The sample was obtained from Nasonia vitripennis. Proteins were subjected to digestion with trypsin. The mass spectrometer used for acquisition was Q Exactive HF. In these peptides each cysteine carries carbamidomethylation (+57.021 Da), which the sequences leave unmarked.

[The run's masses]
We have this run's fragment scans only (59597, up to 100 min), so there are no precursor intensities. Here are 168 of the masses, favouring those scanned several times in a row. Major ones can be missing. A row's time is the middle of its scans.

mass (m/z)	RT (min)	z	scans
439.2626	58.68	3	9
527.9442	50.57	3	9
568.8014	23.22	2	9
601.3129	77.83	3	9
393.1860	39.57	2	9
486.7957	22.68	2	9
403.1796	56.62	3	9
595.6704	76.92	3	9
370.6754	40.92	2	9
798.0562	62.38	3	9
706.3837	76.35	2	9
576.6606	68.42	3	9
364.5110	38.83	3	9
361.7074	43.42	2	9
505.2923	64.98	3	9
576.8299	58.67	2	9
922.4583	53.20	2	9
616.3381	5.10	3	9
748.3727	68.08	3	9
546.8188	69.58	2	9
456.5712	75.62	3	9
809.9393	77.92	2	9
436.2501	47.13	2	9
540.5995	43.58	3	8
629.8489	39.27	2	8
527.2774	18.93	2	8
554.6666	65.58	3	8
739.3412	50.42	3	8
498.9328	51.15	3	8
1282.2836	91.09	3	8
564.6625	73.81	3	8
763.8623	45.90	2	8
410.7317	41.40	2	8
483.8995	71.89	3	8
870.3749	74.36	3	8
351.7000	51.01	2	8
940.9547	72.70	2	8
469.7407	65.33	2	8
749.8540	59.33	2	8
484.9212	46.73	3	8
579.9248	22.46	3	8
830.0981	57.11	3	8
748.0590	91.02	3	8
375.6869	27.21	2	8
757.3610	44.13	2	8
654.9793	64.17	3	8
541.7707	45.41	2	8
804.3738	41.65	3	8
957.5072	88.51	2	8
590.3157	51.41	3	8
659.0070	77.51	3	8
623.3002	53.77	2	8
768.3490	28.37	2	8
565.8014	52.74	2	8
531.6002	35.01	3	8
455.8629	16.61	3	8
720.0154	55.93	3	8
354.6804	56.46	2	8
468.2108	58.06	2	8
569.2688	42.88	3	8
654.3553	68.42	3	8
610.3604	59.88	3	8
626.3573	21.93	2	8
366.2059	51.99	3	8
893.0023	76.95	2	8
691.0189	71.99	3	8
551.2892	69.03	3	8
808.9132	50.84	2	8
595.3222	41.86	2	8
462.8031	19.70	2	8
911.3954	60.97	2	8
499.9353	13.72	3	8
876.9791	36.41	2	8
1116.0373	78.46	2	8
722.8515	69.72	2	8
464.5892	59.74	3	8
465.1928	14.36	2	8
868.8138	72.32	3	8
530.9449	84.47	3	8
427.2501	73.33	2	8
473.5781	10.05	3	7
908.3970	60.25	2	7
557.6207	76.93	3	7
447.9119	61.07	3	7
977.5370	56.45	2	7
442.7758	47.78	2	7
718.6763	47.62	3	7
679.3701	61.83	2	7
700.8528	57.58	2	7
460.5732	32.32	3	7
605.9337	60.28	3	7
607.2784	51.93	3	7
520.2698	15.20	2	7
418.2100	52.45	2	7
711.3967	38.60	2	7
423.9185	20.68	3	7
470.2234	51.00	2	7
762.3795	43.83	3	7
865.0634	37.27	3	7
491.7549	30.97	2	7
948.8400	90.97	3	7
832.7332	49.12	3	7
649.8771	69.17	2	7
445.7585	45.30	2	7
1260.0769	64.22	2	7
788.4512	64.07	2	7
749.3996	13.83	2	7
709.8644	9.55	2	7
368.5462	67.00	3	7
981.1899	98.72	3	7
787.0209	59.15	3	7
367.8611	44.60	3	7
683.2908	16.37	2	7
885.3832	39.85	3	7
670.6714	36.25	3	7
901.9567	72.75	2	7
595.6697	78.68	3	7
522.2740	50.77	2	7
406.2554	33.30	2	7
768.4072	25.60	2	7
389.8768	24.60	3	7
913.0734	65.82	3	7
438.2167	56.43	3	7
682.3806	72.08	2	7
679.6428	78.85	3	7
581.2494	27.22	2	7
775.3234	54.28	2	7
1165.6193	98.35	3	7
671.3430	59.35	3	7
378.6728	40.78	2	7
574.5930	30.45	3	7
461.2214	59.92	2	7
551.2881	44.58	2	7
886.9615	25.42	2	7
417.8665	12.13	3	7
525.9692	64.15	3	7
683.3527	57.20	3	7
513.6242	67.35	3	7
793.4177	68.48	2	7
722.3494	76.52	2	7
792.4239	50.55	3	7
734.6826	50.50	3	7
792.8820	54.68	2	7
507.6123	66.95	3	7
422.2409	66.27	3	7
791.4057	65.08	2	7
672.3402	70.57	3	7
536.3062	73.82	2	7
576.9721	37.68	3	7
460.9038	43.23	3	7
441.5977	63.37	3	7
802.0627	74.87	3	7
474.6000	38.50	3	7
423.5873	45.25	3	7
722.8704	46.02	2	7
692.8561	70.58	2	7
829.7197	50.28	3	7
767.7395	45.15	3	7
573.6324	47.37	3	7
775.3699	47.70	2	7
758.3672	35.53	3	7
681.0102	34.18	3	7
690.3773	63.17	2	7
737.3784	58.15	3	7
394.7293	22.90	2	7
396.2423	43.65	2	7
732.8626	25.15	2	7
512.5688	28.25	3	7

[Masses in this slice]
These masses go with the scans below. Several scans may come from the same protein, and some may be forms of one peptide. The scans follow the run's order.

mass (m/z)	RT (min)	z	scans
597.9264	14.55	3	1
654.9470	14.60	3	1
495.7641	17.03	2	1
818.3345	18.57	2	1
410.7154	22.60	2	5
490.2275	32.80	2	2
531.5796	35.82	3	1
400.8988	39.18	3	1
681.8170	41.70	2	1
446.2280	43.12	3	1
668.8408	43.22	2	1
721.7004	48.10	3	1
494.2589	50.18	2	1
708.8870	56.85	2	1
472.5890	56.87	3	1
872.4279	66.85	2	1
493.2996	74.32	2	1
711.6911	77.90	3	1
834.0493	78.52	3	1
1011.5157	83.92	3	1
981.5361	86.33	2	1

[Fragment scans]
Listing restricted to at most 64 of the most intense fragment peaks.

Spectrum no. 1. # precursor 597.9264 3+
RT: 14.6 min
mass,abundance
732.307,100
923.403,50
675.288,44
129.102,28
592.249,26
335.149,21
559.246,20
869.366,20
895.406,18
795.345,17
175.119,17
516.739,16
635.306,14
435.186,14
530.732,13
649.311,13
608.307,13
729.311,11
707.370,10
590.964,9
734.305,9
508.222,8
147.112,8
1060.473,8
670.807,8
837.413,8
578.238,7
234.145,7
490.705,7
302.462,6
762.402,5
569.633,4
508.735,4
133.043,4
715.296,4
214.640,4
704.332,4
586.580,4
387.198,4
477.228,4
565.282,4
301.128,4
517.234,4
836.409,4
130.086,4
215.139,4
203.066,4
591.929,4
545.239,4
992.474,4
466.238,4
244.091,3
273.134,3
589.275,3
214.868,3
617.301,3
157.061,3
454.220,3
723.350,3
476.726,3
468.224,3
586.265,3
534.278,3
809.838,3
Hits:
1) RTEFTCQHGPNECR - 0.99
Peak assignments: 133.043 imm(C(cam)) | 175.119 y1 | 244.091 internal NE | 335.149 y2 | 387.198 b3 | 435.186 y7^2 | 490.705 y8-NH3^2 | 517.234 b4-NH3 | 530.732 b8^2 | 559.246 b9^2 | 578.238 y4 | 591.929 precursor-H2O^3 | 592.249 precursor-NH3^3 | 617.301 b5-H2O | 635.306 b5 | 675.288 y5 | 729.311 b12^2 | 732.307 y6 | 795.345 b6 | 869.366 y7 | 895.406 a7 | 923.403 b7 | 1060.473 b8

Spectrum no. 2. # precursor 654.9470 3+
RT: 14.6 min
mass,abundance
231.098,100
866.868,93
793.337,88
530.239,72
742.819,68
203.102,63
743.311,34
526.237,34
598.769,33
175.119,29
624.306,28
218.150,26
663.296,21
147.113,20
Hits:
1) TEFTCQHGPNECRGNR - 0.90
Peak assignments: 175.119 y1 | 203.102 a2 | 231.098 b2 | 530.239 y9^2 | 598.769 y10^2 | 742.819 y12^2 | 793.337 y13^2 | 866.868 y14^2

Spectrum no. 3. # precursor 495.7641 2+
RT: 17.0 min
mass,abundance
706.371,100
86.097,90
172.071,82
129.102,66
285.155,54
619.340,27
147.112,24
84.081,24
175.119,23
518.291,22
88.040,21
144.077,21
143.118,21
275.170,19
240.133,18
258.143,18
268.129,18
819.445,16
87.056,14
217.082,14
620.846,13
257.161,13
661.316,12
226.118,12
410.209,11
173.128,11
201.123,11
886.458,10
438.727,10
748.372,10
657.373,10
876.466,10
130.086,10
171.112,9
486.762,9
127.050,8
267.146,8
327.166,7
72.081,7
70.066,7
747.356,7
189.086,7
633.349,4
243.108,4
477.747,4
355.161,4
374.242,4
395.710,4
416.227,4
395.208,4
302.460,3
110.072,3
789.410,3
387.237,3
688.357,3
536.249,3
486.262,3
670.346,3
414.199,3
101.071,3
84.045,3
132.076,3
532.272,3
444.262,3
Hits:
1) NGLSTGSVQK - 0.99
Peak assignments: 72.081 imm(V) | 84.045 imm(Q-NH3) | 84.081 imm(K-NH3) | 86.097 imm(L/I) | 87.056 a1 | 101.071 imm(Q) | 129.102 y1-H2O | 130.086 y1-NH3 | 143.118 internal GL-CO | 144.077 a2 | 147.112 y1 | 171.112 internal GL | 172.071 b2 | 173.128 internal LS-CO | 189.086 internal ST | 201.123 internal LS | 257.161 a3 | 258.143 y2-NH3 | 267.146 b3-H2O | 268.129 b3-NH3 | 275.170 y2 | 285.155 b3 | 355.161 b4-NH3 | 374.242 y3 | 486.762 precursor-H2O^2 | 518.291 y5 | 619.340 y6 | 688.357 y7-H2O | 706.371 y7

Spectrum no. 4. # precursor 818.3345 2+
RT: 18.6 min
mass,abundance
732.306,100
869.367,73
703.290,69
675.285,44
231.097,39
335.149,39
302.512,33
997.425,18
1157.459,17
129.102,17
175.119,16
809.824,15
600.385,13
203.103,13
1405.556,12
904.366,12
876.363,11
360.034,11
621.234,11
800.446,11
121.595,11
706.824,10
Compared with scan 1, the neutral mass is about 156.10 Da lighter. Shared peaks include scan 1's y1, y2, y5, y6 and y7. Shifted by that mass: scan 1's b3 to 231.097 (b2 here), b8 to 904.366 (b7 here).
Hits:
1) TEFTCQHGPNECR - 0.99
Peak assignments: 175.119 y1 | 203.103 a2 | 231.097 b2 | 335.149 y2 | 621.234 b5-H2O | 675.285 y5 | 703.290 y11^2 | 732.306 y6 | 809.824 precursor-NH3^2 | 869.367 y7 | 876.363 a7 | 904.366 b7 | 997.425 y8 | 1157.459 y9 | 1405.556 y11

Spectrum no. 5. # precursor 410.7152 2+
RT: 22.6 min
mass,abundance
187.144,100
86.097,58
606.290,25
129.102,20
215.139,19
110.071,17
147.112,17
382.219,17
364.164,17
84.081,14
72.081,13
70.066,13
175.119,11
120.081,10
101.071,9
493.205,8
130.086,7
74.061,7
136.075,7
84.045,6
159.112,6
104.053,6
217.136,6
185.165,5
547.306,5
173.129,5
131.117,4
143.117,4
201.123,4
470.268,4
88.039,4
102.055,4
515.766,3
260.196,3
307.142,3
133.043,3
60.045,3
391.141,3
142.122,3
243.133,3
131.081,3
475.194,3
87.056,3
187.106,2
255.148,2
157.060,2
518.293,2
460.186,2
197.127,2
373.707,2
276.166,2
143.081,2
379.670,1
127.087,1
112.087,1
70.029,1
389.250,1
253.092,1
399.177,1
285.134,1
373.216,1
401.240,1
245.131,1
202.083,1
Hits:
1) TILEGCK - 0.99
Peak assignments: 74.061 a1 | 84.045 imm(E-H2O) | 84.081 imm(K-NH3) | 86.097 imm(L/I) | 102.055 imm(E) | 129.102 y1-H2O | 130.086 y1-NH3 | 133.043 imm(C(cam)) | 147.112 y1 | 187.144 a2 | 197.127 b2-H2O | 215.139 b2 | 243.133 internal LE | 307.142 y2 | 364.164 y3 | 460.186 internal LEGC | 475.194 y4-H2O | 493.205 y4 | 606.290 y5

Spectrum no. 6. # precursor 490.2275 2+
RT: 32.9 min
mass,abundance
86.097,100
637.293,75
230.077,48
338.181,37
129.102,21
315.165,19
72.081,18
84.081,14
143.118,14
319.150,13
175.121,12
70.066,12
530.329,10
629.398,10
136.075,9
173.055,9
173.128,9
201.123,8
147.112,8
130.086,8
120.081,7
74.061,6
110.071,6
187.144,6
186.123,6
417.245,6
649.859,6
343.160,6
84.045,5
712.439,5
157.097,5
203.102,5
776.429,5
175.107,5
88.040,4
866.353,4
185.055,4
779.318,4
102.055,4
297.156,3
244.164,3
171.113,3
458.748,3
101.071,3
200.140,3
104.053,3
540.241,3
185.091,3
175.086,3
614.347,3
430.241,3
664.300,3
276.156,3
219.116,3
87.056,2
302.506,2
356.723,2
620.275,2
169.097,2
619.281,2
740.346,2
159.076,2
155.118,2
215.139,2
Hits:
1) DGGIPSDYR - 0.99
Peak assignments: 70.066 imm(P) | 86.097 imm(L/I) | 88.040 a1 | 136.075 imm(Y) | 143.118 internal GI-CO | 157.097 internal PS-CO | 171.113 internal GI | 173.055 b2 | 175.121 y1 | 185.091 internal PS | 230.077 b3 | 315.165 a4 | 319.150 y5^2 | 338.181 y2 | 343.160 b4 | 540.241 y4 | 619.281 y5-H2O | 637.293 y5
Likely also present: TTM(+15.99)VILER, 2+, precursor 489.77. Ions: 203.102 b2 | 417.245 y3 | 530.329 y4 | 629.398 y5 | 776.429 y6

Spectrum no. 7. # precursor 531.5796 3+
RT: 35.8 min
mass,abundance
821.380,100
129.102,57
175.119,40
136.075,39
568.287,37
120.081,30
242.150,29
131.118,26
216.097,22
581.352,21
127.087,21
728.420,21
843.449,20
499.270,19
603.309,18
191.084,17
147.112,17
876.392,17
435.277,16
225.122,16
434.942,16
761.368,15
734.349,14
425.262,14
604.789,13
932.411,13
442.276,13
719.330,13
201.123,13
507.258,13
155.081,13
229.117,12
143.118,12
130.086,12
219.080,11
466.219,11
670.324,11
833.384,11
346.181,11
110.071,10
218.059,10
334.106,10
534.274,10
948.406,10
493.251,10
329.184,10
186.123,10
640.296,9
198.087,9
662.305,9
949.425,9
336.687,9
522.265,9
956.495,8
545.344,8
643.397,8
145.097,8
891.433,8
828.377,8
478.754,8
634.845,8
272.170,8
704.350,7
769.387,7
Hits:
1) GPNDFGKDGPNFGNR via the M+1 peak - 0.99
Peak assignments: 120.081 imm(F) | 127.087 a2 | 155.081 b2 | 175.119 y1 | 346.181 y3 | 493.251 y4 | 604.789 y11^2 | 662.305 y12^2 | 704.350 y6 | 719.330 y13^2 | 761.368 y7 | 876.392 y8

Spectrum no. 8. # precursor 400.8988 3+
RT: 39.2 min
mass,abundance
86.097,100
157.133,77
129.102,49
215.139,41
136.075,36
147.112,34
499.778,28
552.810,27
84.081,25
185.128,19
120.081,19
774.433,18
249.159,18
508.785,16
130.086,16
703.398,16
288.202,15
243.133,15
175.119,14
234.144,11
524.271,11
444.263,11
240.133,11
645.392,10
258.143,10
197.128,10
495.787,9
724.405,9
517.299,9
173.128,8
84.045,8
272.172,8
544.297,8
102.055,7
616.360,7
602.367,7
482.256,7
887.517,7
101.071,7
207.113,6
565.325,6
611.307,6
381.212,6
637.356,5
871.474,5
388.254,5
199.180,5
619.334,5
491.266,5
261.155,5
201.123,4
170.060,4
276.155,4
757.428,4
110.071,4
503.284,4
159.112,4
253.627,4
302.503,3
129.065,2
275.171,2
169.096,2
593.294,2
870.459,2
Hits:
1) ALEIEKELQK - 0.99
Peak assignments: 84.045 imm(E-H2O) | 84.081 imm(K-NH3) | 86.097 imm(L/I) | 101.071 imm(Q) | 102.055 imm(E) | 129.102 y1-H2O | 130.086 y1-NH3 | 147.112 y1 | 157.133 a2 | 185.128 b2 | 215.139 internal LE-CO | 243.133 internal LE | 258.143 y2-NH3 | 275.171 y2 | 388.254 y3 | 444.263 y7^2 | 499.778 y8-H2O^2 | 508.785 y8^2 | 517.299 y4 | 565.325 y9^2 | 645.392 y5 | 774.433 y6 | 887.517 y7

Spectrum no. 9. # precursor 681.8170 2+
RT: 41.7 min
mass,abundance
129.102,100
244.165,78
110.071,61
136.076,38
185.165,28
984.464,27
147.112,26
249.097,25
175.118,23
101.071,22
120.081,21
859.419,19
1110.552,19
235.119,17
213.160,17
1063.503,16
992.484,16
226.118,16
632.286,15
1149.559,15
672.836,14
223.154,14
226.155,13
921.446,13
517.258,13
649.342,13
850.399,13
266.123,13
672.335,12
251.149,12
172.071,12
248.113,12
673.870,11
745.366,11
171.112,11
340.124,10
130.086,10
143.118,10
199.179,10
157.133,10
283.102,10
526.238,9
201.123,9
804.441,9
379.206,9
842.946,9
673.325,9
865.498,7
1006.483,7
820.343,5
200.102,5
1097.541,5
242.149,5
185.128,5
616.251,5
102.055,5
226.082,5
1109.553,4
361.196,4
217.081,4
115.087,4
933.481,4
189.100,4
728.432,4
Hits:
1) GNQGFNLDSADPK - 0.99
Peak assignments: 101.071 imm(Q) | 120.081 imm(F) | 129.102 y1-H2O | 130.086 y1-NH3 | 147.112 y1 | 172.071 b2 | 226.155 y2-H2O | 244.165 y2 | 283.102 b3-NH3 | 340.124 b4-NH3 | 517.258 y5 | 632.286 y6 | 745.366 y7 | 859.419 y8 | 1006.483 y9 | 1063.503 y10

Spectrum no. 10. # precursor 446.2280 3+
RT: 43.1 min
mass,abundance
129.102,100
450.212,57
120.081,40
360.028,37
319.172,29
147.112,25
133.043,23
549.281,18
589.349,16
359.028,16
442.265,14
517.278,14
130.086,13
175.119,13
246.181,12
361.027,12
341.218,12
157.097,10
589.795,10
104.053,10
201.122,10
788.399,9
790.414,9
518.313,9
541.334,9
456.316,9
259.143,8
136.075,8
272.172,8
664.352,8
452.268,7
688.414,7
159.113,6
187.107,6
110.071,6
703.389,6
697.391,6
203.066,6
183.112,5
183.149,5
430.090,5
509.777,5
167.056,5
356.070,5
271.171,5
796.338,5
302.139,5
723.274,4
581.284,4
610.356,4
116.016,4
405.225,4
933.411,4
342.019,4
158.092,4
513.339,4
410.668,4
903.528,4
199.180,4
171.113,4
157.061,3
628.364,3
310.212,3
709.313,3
Hits:
1) KVDVVSCVMGSR - 0.99
Peak assignments: 104.053 imm(M) | 133.043 imm(C(cam)) | 158.092 y1-NH3 | 175.119 y1 | 271.171 b5^2 | 319.172 y3 | 442.265 b4 | 450.212 y4 | 513.339 a5 | 541.334 b5 | 549.281 y5 | 610.356 b6-H2O | 628.364 b6 | 709.313 y6 | 788.399 b7 | 796.338 y7

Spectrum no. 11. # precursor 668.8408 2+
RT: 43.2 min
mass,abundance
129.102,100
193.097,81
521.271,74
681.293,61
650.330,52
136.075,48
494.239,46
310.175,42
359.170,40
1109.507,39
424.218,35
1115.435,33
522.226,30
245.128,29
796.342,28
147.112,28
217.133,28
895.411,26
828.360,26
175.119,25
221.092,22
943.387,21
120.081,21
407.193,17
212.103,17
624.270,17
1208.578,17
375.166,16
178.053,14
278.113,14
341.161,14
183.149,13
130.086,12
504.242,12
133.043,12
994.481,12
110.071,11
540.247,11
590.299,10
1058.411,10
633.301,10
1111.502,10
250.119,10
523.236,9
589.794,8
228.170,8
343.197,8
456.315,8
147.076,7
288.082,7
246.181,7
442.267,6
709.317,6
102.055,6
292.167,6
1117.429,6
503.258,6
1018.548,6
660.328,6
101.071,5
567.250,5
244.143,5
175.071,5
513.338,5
The same neutral mass as scan 10, in a different charge state and at about the same time. Recurring here: that scan's b4, y1, y6 and y7.
Hits:
1) KVDVVSCVMGSR - 0.99
Peak assignments: 133.043 imm(C(cam)) | 175.119 y1 | 228.170 b2 | 244.143 y2-H2O | 343.197 b3 | 442.267 b4 | 660.328 precursor-NH3^2 | 709.317 y6 | 796.342 y7 | 895.411 y8 | 994.481 y9 | 1109.507 y10 | 1208.578 y11
Likely also present: GYGDDFGGYNDR, 2+, precursor 668.26. Ions: 221.092 b2 | 278.113 b3 | 567.250 y4 | 624.270 y5 | 681.293 y6 | 828.360 y7 | 943.387 y8 | 1058.411 y9 | 1115.435 y10

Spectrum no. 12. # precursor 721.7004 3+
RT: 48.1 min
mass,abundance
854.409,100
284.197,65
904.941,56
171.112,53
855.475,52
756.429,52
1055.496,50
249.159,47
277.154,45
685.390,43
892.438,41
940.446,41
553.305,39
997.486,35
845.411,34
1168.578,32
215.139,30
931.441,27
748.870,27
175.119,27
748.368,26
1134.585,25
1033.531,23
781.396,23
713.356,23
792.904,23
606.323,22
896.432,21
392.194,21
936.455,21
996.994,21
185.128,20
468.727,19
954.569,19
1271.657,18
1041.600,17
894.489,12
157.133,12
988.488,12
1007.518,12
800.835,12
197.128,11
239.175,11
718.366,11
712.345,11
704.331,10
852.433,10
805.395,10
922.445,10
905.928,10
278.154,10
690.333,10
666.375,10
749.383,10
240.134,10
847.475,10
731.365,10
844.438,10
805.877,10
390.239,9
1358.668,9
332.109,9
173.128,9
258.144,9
Hits:
1) GILATPDHSHTGELQTLNMK - 0.99
Peak assignments: 157.133 internal LA-CO | 171.112 b2 | 185.128 internal LA | 197.128 internal TL-H2O | 215.139 internal TL | 278.154 y2 | 284.197 b3 | 392.194 y3 | 606.323 y5 | 748.368 y13^2 | 748.870 y13^2 M+1 | 805.877 y14^2 | 845.411 y15-H2O^2 | 847.475 y7 | 854.409 y15^2 | 892.438 b9 | 896.432 y16-NH3^2 | 904.941 y16^2 | 931.441 y17-H2O^2 | 940.446 y17^2 | 988.488 y18-NH3^2 | 996.994 y18^2 | 1033.531 y9 | 1134.585 y10 | 1271.657 y11 | 1358.668 y12

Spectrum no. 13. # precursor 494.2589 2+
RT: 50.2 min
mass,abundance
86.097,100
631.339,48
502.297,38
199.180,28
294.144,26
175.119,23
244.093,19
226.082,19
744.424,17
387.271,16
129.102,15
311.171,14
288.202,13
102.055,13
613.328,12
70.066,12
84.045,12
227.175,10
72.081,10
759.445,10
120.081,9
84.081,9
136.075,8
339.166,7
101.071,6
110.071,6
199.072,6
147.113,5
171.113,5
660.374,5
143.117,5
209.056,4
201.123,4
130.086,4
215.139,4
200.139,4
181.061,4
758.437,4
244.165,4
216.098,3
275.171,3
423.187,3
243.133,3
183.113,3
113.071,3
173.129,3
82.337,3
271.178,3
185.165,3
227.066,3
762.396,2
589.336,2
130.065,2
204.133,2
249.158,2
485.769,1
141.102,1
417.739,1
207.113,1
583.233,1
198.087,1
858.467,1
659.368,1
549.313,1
Hits:
1) ENIEDVIR - 0.99
Peak assignments: 72.081 imm(V) | 84.045 imm(E-H2O) | 86.097 imm(L/I) | 102.055 a1 | 175.119 y1 | 215.139 internal IE-CO | 216.098 a2 | 226.082 b2-H2O | 227.066 b2-NH3 | 243.133 internal IE | 244.093 b2 | 271.178 y2-NH3 | 288.202 y2 | 339.166 b3-H2O | 387.271 y3 | 502.297 y4 | 583.233 b5-H2O | 613.328 y5-H2O | 631.339 y5 | 744.424 y6 | 858.467 y7

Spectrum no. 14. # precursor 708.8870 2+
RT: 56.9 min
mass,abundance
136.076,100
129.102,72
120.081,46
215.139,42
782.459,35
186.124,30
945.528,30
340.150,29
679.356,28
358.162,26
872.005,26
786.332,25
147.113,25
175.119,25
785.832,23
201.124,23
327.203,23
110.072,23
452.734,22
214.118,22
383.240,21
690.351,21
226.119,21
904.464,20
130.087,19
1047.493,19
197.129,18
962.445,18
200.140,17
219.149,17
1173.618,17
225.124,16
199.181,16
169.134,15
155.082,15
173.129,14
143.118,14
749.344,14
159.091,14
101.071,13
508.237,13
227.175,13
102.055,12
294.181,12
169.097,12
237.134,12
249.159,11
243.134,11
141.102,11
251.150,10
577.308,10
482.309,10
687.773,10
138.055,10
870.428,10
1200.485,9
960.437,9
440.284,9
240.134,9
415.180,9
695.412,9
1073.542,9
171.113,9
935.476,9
Hits:
1) ELDLYSNVVHVK via the M+1 peak - 0.99
Peak assignments: 102.055 a1 | 110.072 imm(H) | 129.102 y1-H2O | 130.087 y1-NH3 | 136.076 imm(Y) | 147.113 y1 | 215.139 a2 | 225.124 b2-H2O | 243.134 b2 | 340.150 b3-H2O | 358.162 b3 | 383.240 y3 | 482.309 y4 | 695.412 y6 | 782.459 y7 | 945.528 y8 | 1173.618 y10

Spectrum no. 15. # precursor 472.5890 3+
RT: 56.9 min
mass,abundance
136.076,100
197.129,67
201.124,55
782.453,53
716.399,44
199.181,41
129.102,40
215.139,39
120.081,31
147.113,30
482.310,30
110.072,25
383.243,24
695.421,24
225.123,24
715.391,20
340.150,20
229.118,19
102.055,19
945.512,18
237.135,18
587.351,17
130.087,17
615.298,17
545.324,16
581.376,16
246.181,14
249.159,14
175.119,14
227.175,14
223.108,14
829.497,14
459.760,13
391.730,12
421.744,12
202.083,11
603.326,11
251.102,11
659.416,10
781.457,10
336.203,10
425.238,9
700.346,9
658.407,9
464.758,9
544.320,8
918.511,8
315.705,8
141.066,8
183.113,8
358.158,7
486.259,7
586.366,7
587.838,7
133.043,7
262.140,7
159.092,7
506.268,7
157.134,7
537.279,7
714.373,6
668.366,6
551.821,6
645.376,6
Hits:
1) ELDLYSNVVHVK - 0.99
Peak assignments: 102.055 a1 | 110.072 imm(H) | 129.102 y1-H2O | 130.087 y1-NH3 | 136.076 imm(Y) | 147.113 y1 | 201.124 internal LD-CO | 202.083 internal SN | 215.139 a2 | 223.108 internal YS-CO | 225.123 b2-H2O | 229.118 internal LD | 237.135 internal VH | 246.181 y2 | 251.102 internal YS | 336.203 internal VVH | 340.150 b3-H2O | 358.158 b3 | 383.243 y3 | 391.730 y7^2 | 482.310 y4 | 581.376 y5 | 695.421 y6 | 782.453 y7 | 945.512 y8

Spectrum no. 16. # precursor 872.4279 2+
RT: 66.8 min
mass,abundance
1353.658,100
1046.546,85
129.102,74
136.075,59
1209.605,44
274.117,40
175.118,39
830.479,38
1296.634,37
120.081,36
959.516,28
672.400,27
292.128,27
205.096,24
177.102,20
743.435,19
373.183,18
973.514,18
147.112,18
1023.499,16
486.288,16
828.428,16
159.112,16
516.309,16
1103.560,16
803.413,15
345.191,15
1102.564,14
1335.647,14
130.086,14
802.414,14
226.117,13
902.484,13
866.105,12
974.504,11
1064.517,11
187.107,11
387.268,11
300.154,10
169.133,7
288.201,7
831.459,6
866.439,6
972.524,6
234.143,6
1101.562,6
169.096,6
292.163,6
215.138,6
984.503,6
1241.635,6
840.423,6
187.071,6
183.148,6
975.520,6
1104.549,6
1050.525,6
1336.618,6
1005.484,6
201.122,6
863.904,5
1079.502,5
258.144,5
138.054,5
Hits:
1) GFSVGSYSESAGVEVIR - 0.99
Peak assignments: 120.081 imm(F) | 136.075 imm(Y) | 159.112 internal SV-CO | 169.096 internal SV-H2O | 175.118 y1 | 177.102 a2 | 187.107 internal SV | 205.096 b2 | 274.117 b3-H2O | 288.201 y2 | 292.128 b3 | 373.183 b4-H2O | 387.268 y3 | 516.309 y4 | 672.400 y6 | 743.435 y7 | 863.904 precursor-NH3^2 | 959.516 y9 | 1046.546 y10 | 1209.605 y11 | 1296.634 y12 | 1335.647 y13-H2O | 1336.618 y13-NH3 | 1353.658 y13

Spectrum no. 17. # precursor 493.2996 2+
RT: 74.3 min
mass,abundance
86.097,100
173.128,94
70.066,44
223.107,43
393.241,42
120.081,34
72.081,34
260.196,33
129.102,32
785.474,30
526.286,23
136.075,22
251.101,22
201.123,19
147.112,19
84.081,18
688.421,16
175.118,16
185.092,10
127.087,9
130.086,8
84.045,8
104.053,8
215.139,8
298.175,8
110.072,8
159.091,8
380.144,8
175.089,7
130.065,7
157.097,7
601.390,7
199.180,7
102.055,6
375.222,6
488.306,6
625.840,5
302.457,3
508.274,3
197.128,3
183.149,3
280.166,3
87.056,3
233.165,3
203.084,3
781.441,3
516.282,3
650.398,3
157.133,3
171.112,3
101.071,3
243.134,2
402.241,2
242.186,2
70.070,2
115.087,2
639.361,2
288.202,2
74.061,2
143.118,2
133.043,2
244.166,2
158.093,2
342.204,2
Hits:
1) SIPSLLDLK - 0.99
Peak assignments: 70.066 imm(P) | 84.081 imm(K-NH3) | 86.097 imm(L/I) | 129.102 y1-H2O | 130.086 y1-NH3 | 147.112 y1 | 157.097 internal PS-CO | 173.128 a2 | 185.092 internal PS | 201.123 b2 | 242.186 y2-H2O | 260.196 y2 | 280.166 b3-H2O | 298.175 b3 | 342.204 internal LLD | 375.222 y3 | 393.241 y7^2 | 488.306 y4 | 526.286 internal PSLLD | 601.390 y5 | 688.421 y6 | 785.474 y7

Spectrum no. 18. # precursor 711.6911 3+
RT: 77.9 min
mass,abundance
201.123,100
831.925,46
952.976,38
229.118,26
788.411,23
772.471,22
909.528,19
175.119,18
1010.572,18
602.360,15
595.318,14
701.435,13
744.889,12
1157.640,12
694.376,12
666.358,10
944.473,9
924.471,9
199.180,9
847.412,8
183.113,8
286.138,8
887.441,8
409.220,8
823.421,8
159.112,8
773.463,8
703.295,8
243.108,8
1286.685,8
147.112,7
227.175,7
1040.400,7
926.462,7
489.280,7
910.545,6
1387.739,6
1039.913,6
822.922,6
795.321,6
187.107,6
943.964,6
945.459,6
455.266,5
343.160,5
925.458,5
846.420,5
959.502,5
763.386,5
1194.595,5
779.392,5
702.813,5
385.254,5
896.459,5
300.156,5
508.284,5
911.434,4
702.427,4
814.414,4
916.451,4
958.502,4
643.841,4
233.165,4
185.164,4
Hits:
1) DLGGQSSTTEFTHAVINSLR - 0.99
Peak assignments: 175.119 y1 | 201.123 a2 | 229.118 b2 | 243.108 internal GGQ | 286.138 b3 | 343.160 b4 | 409.220 internal THAV | 455.266 y8^2 | 489.280 y4 | 602.360 y5 | 643.841 y11^2 | 694.376 y12^2 | 701.435 y6 | 744.889 y13^2 | 772.471 y7 | 779.392 y14-H2O^2 | 788.411 y14^2 | 822.922 y15-H2O^2 | 823.421 y15-NH3^2 | 831.925 y15^2 | 887.441 y16-NH3^2 | 909.528 y8 | 924.471 y17^2 | 943.964 y18-H2O^2 | 944.473 y18-NH3^2 | 952.976 y18^2 | 1010.572 y9 | 1157.640 y10 | 1286.685 y11 | 1387.739 y12

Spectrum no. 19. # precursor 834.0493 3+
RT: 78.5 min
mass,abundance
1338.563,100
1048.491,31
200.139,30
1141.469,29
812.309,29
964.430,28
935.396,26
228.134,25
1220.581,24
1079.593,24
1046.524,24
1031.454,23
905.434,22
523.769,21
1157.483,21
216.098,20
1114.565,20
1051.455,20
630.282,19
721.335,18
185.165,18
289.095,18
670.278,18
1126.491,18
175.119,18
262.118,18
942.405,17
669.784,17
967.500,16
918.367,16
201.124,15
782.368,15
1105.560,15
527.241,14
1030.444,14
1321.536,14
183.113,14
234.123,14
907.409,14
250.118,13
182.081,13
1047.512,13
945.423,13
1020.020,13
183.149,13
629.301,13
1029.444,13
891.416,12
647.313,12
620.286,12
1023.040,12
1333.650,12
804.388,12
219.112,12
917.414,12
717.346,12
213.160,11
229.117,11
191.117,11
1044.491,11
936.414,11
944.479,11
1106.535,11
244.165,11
Hits:
1) NFANTVCQLIPDGEKPSACSQY via the M+1 peak - 0.90
Peak assignments: 182.081 y1 | 234.123 a2 | 262.118 b2 | 629.301 b6-H2O | 630.282 b6-NH3 | 647.313 b6 | 669.784 y12^2 | 907.409 a8 | 918.367 b8-NH3 | 935.396 b8 | 1031.454 b9-NH3 | 1048.491 b9 | 1051.455 y9-H2O | 1126.491 y10 | 1321.536 y12-NH3 | 1338.563 y12

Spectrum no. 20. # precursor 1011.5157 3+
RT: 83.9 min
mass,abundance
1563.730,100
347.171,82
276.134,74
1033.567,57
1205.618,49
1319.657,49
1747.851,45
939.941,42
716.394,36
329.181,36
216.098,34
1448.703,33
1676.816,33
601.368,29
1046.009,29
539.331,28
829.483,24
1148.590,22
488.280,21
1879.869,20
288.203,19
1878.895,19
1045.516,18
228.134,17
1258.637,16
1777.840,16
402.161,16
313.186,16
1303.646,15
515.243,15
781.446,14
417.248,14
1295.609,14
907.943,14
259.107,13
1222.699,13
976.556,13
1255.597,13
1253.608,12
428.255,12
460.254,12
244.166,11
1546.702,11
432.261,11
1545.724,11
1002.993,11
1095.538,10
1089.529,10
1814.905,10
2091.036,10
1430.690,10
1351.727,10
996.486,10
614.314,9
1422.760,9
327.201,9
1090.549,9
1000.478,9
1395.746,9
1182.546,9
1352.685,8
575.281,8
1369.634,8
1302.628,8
Hits:
1) SQLVVDTLNAIPGFHANPAM(+15.99)GAMYVFPR - 0.55
2) SQLVVDTLNAIPGFHANPAMGAM(+15.99)YVFPR - 0.35
The fragments leave the site open.
Peak assignments (top candidate): 216.098 b2 | 329.181 b3 | 428.255 b4 | 907.943 y17-CH4SO^2 | 939.941 y17^2 | 996.486 y18^2 | 1253.608 y23^2 | 1255.597 y11 | 1352.685 y25^2 | 1369.634 y12 | 1878.895 y17
Likely also present: FQAIDENGDGFIDLAELR, 2+, precursor 1011.99. Ions: 276.134 b2 | 288.203 y2 | 347.171 b3 | 417.248 y3 | 460.254 b4 | 488.280 y4 | 575.281 b5 | 601.368 y5 | 716.394 y6 | 829.483 y7 | 1033.567 y9 | 1148.590 y10 | 1205.618 y11 | 1319.657 y12 | 1448.703 y13 | 1563.730 y14 | 1676.816 y15 | 1747.851 y16

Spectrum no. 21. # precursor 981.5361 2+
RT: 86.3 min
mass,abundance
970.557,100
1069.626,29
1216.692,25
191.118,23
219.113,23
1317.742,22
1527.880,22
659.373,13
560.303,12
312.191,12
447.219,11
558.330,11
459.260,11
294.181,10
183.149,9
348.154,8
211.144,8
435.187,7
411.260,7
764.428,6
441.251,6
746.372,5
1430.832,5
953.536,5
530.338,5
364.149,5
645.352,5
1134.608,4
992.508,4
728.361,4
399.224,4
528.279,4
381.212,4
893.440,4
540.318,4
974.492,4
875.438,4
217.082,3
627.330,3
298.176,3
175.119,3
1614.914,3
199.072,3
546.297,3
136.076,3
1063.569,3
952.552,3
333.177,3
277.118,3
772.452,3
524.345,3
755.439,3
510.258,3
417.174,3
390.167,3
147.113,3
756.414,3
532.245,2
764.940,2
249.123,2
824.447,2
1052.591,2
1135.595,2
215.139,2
Hits:
1) AFESPLTFVPTIVINGEK - 0.99
Peak assignments: 147.113 y1 | 183.149 internal PL-CO | 191.118 a2 | 199.072 internal ES-H2O | 211.144 internal PL | 215.139 internal LT | 217.082 internal ES | 219.113 b2 | 249.123 internal TF | 277.118 internal FE | 294.181 internal PLT-H2O | 298.176 internal SPL | 312.191 internal PLT | 333.177 y3 | 348.154 b3 | 364.149 internal FES | 399.224 internal SPLT | 411.260 internal VPTI | 417.174 b4-H2O | 435.187 b4 | 447.219 y4 | 459.260 internal PLTF | 524.345 internal PTIVI | 532.245 b5 | 558.330 internal PLTFV | 560.303 y5 | 659.373 y6 | 728.361 b7-H2O | 746.372 b7 | 772.452 y7 | 875.438 b8-H2O | 893.440 b8 | 952.552 y9-H2O | 953.536 y9-NH3 | 970.557 y9 | 974.492 b9-H2O | 992.508 b9 | 1052.591 y10-NH3 | 1069.626 y10 | 1216.692 y11 | 1317.742 y12 | 1430.832 y13 | 1527.880 y14 | 1614.914 y15

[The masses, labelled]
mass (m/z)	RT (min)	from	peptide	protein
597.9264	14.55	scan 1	RTEFTCQHGPNECR	Gamma-interferon inducible lysosomal thiol reductase (A0A7M7LLQ4)
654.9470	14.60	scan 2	TEFTCQHGPNECRGNR	Gamma-interferon inducible lysosomal thiol reductase (A0A7M7LLQ4)
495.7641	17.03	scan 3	NGLSTGSVQK	Gamma-interferon inducible lysosomal thiol reductase (A0A7M7LLQ4)
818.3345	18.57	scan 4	TEFTCQHGPNECR	Gamma-interferon inducible lysosomal thiol reductase (A0A7M7LLQ4)
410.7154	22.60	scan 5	TILEGCK	alanine transaminase (A0A7M7GC84)
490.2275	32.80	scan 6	DGGIPSDYR	alanine transaminase (A0A7M7GC84)
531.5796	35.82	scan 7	GPNDFGKDGPNFGNR via the M+1 peak	YLP motif-containing protein 1 (A0A7M7IRU7)
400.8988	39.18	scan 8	ALEIEKELQK	alanine transaminase (A0A7M7GC84)
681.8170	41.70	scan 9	GNQGFNLDSADPK	YLP motif-containing protein 1 (A0A7M7IRU7)
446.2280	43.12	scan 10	KVDVVSCVMGSR	Gamma-interferon inducible lysosomal thiol reductase (A0A7M7LLQ4)
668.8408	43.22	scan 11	KVDVVSCVMGSR	Gamma-interferon inducible lysosomal thiol reductase (A0A7M7LLQ4)
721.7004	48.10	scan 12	GILATPDHSHTGELQTLNMK	Isocitrate dehydrogenase [NAD] subunit, mitochondrial (A0A7M7QYD1)
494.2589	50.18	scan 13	ENIEDVIR	alanine transaminase (A0A7M7GC84)
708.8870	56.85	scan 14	ELDLYSNVVHVK via the M+1 peak	Isocitrate dehydrogenase [NAD] subunit, mitochondrial (A0A7M7QYD1)
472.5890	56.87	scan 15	ELDLYSNVVHVK	Isocitrate dehydrogenase [NAD] subunit, mitochondrial (A0A7M7QYD1)
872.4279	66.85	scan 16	GFSVGSYSESAGVEVIR	alanine transaminase (A0A7M7GC84)
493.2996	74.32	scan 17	SIPSLLDLK	YLP motif-containing protein 1 (A0A7M7IRU7)
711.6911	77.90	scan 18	DLGGQSSTTEFTHAVINSLR	Isocitrate dehydrogenase [NAD] subunit, mitochondrial (A0A7M7QYD1)
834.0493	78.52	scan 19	NFANTVCQLIPDGEKPSACSQY via the M+1 peak	Gamma-interferon inducible lysosomal thiol reductase (A0A7M7LLQ4)
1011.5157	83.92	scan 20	SQLVVDTLNAIPGFHANPAM(+15.99)GAMYVFPR (site uncertain)	alanine transaminase (A0A7M7GC84)
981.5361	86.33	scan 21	AFESPLTFVPTIVINGEK	Gamma-interferon inducible lysosomal thiol reductase (A0A7M7LLQ4)

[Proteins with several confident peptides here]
- Scans 1, 2, 3, 4, 10, 11, 19 and 21: 7 peptides of Gamma-interferon inducible lysosomal thiol reductase (100117923, A0A7M7LLQ4). These scans cover residues 78-94, 117-128, 141-150, 173-190 and 197-218 of its 218 residues.
- Scans 5, 6, 8, 13, 16 and 20: 6 peptides of alanine transaminase (A0A7M7GC84). These scans cover residues 105-114, 170-193, 204-212, 313-320 and 449-476 of its 555 residues.
- Scans 7, 9 and 17: 3 peptides of YLP motif-containing protein 1 (A0A7M7IRU7). These scans cover residues 779-793, 1317-1329 and 1573-1581 of its 3032 residues.
- Scans 12, 14, 15 and 18: 3 peptides of Isocitrate dehydrogenase [NAD] subunit, mitochondrial (A0A7M7QYD1). These scans cover residues 104-123, 127-138 and 354-373 of its 373 residues.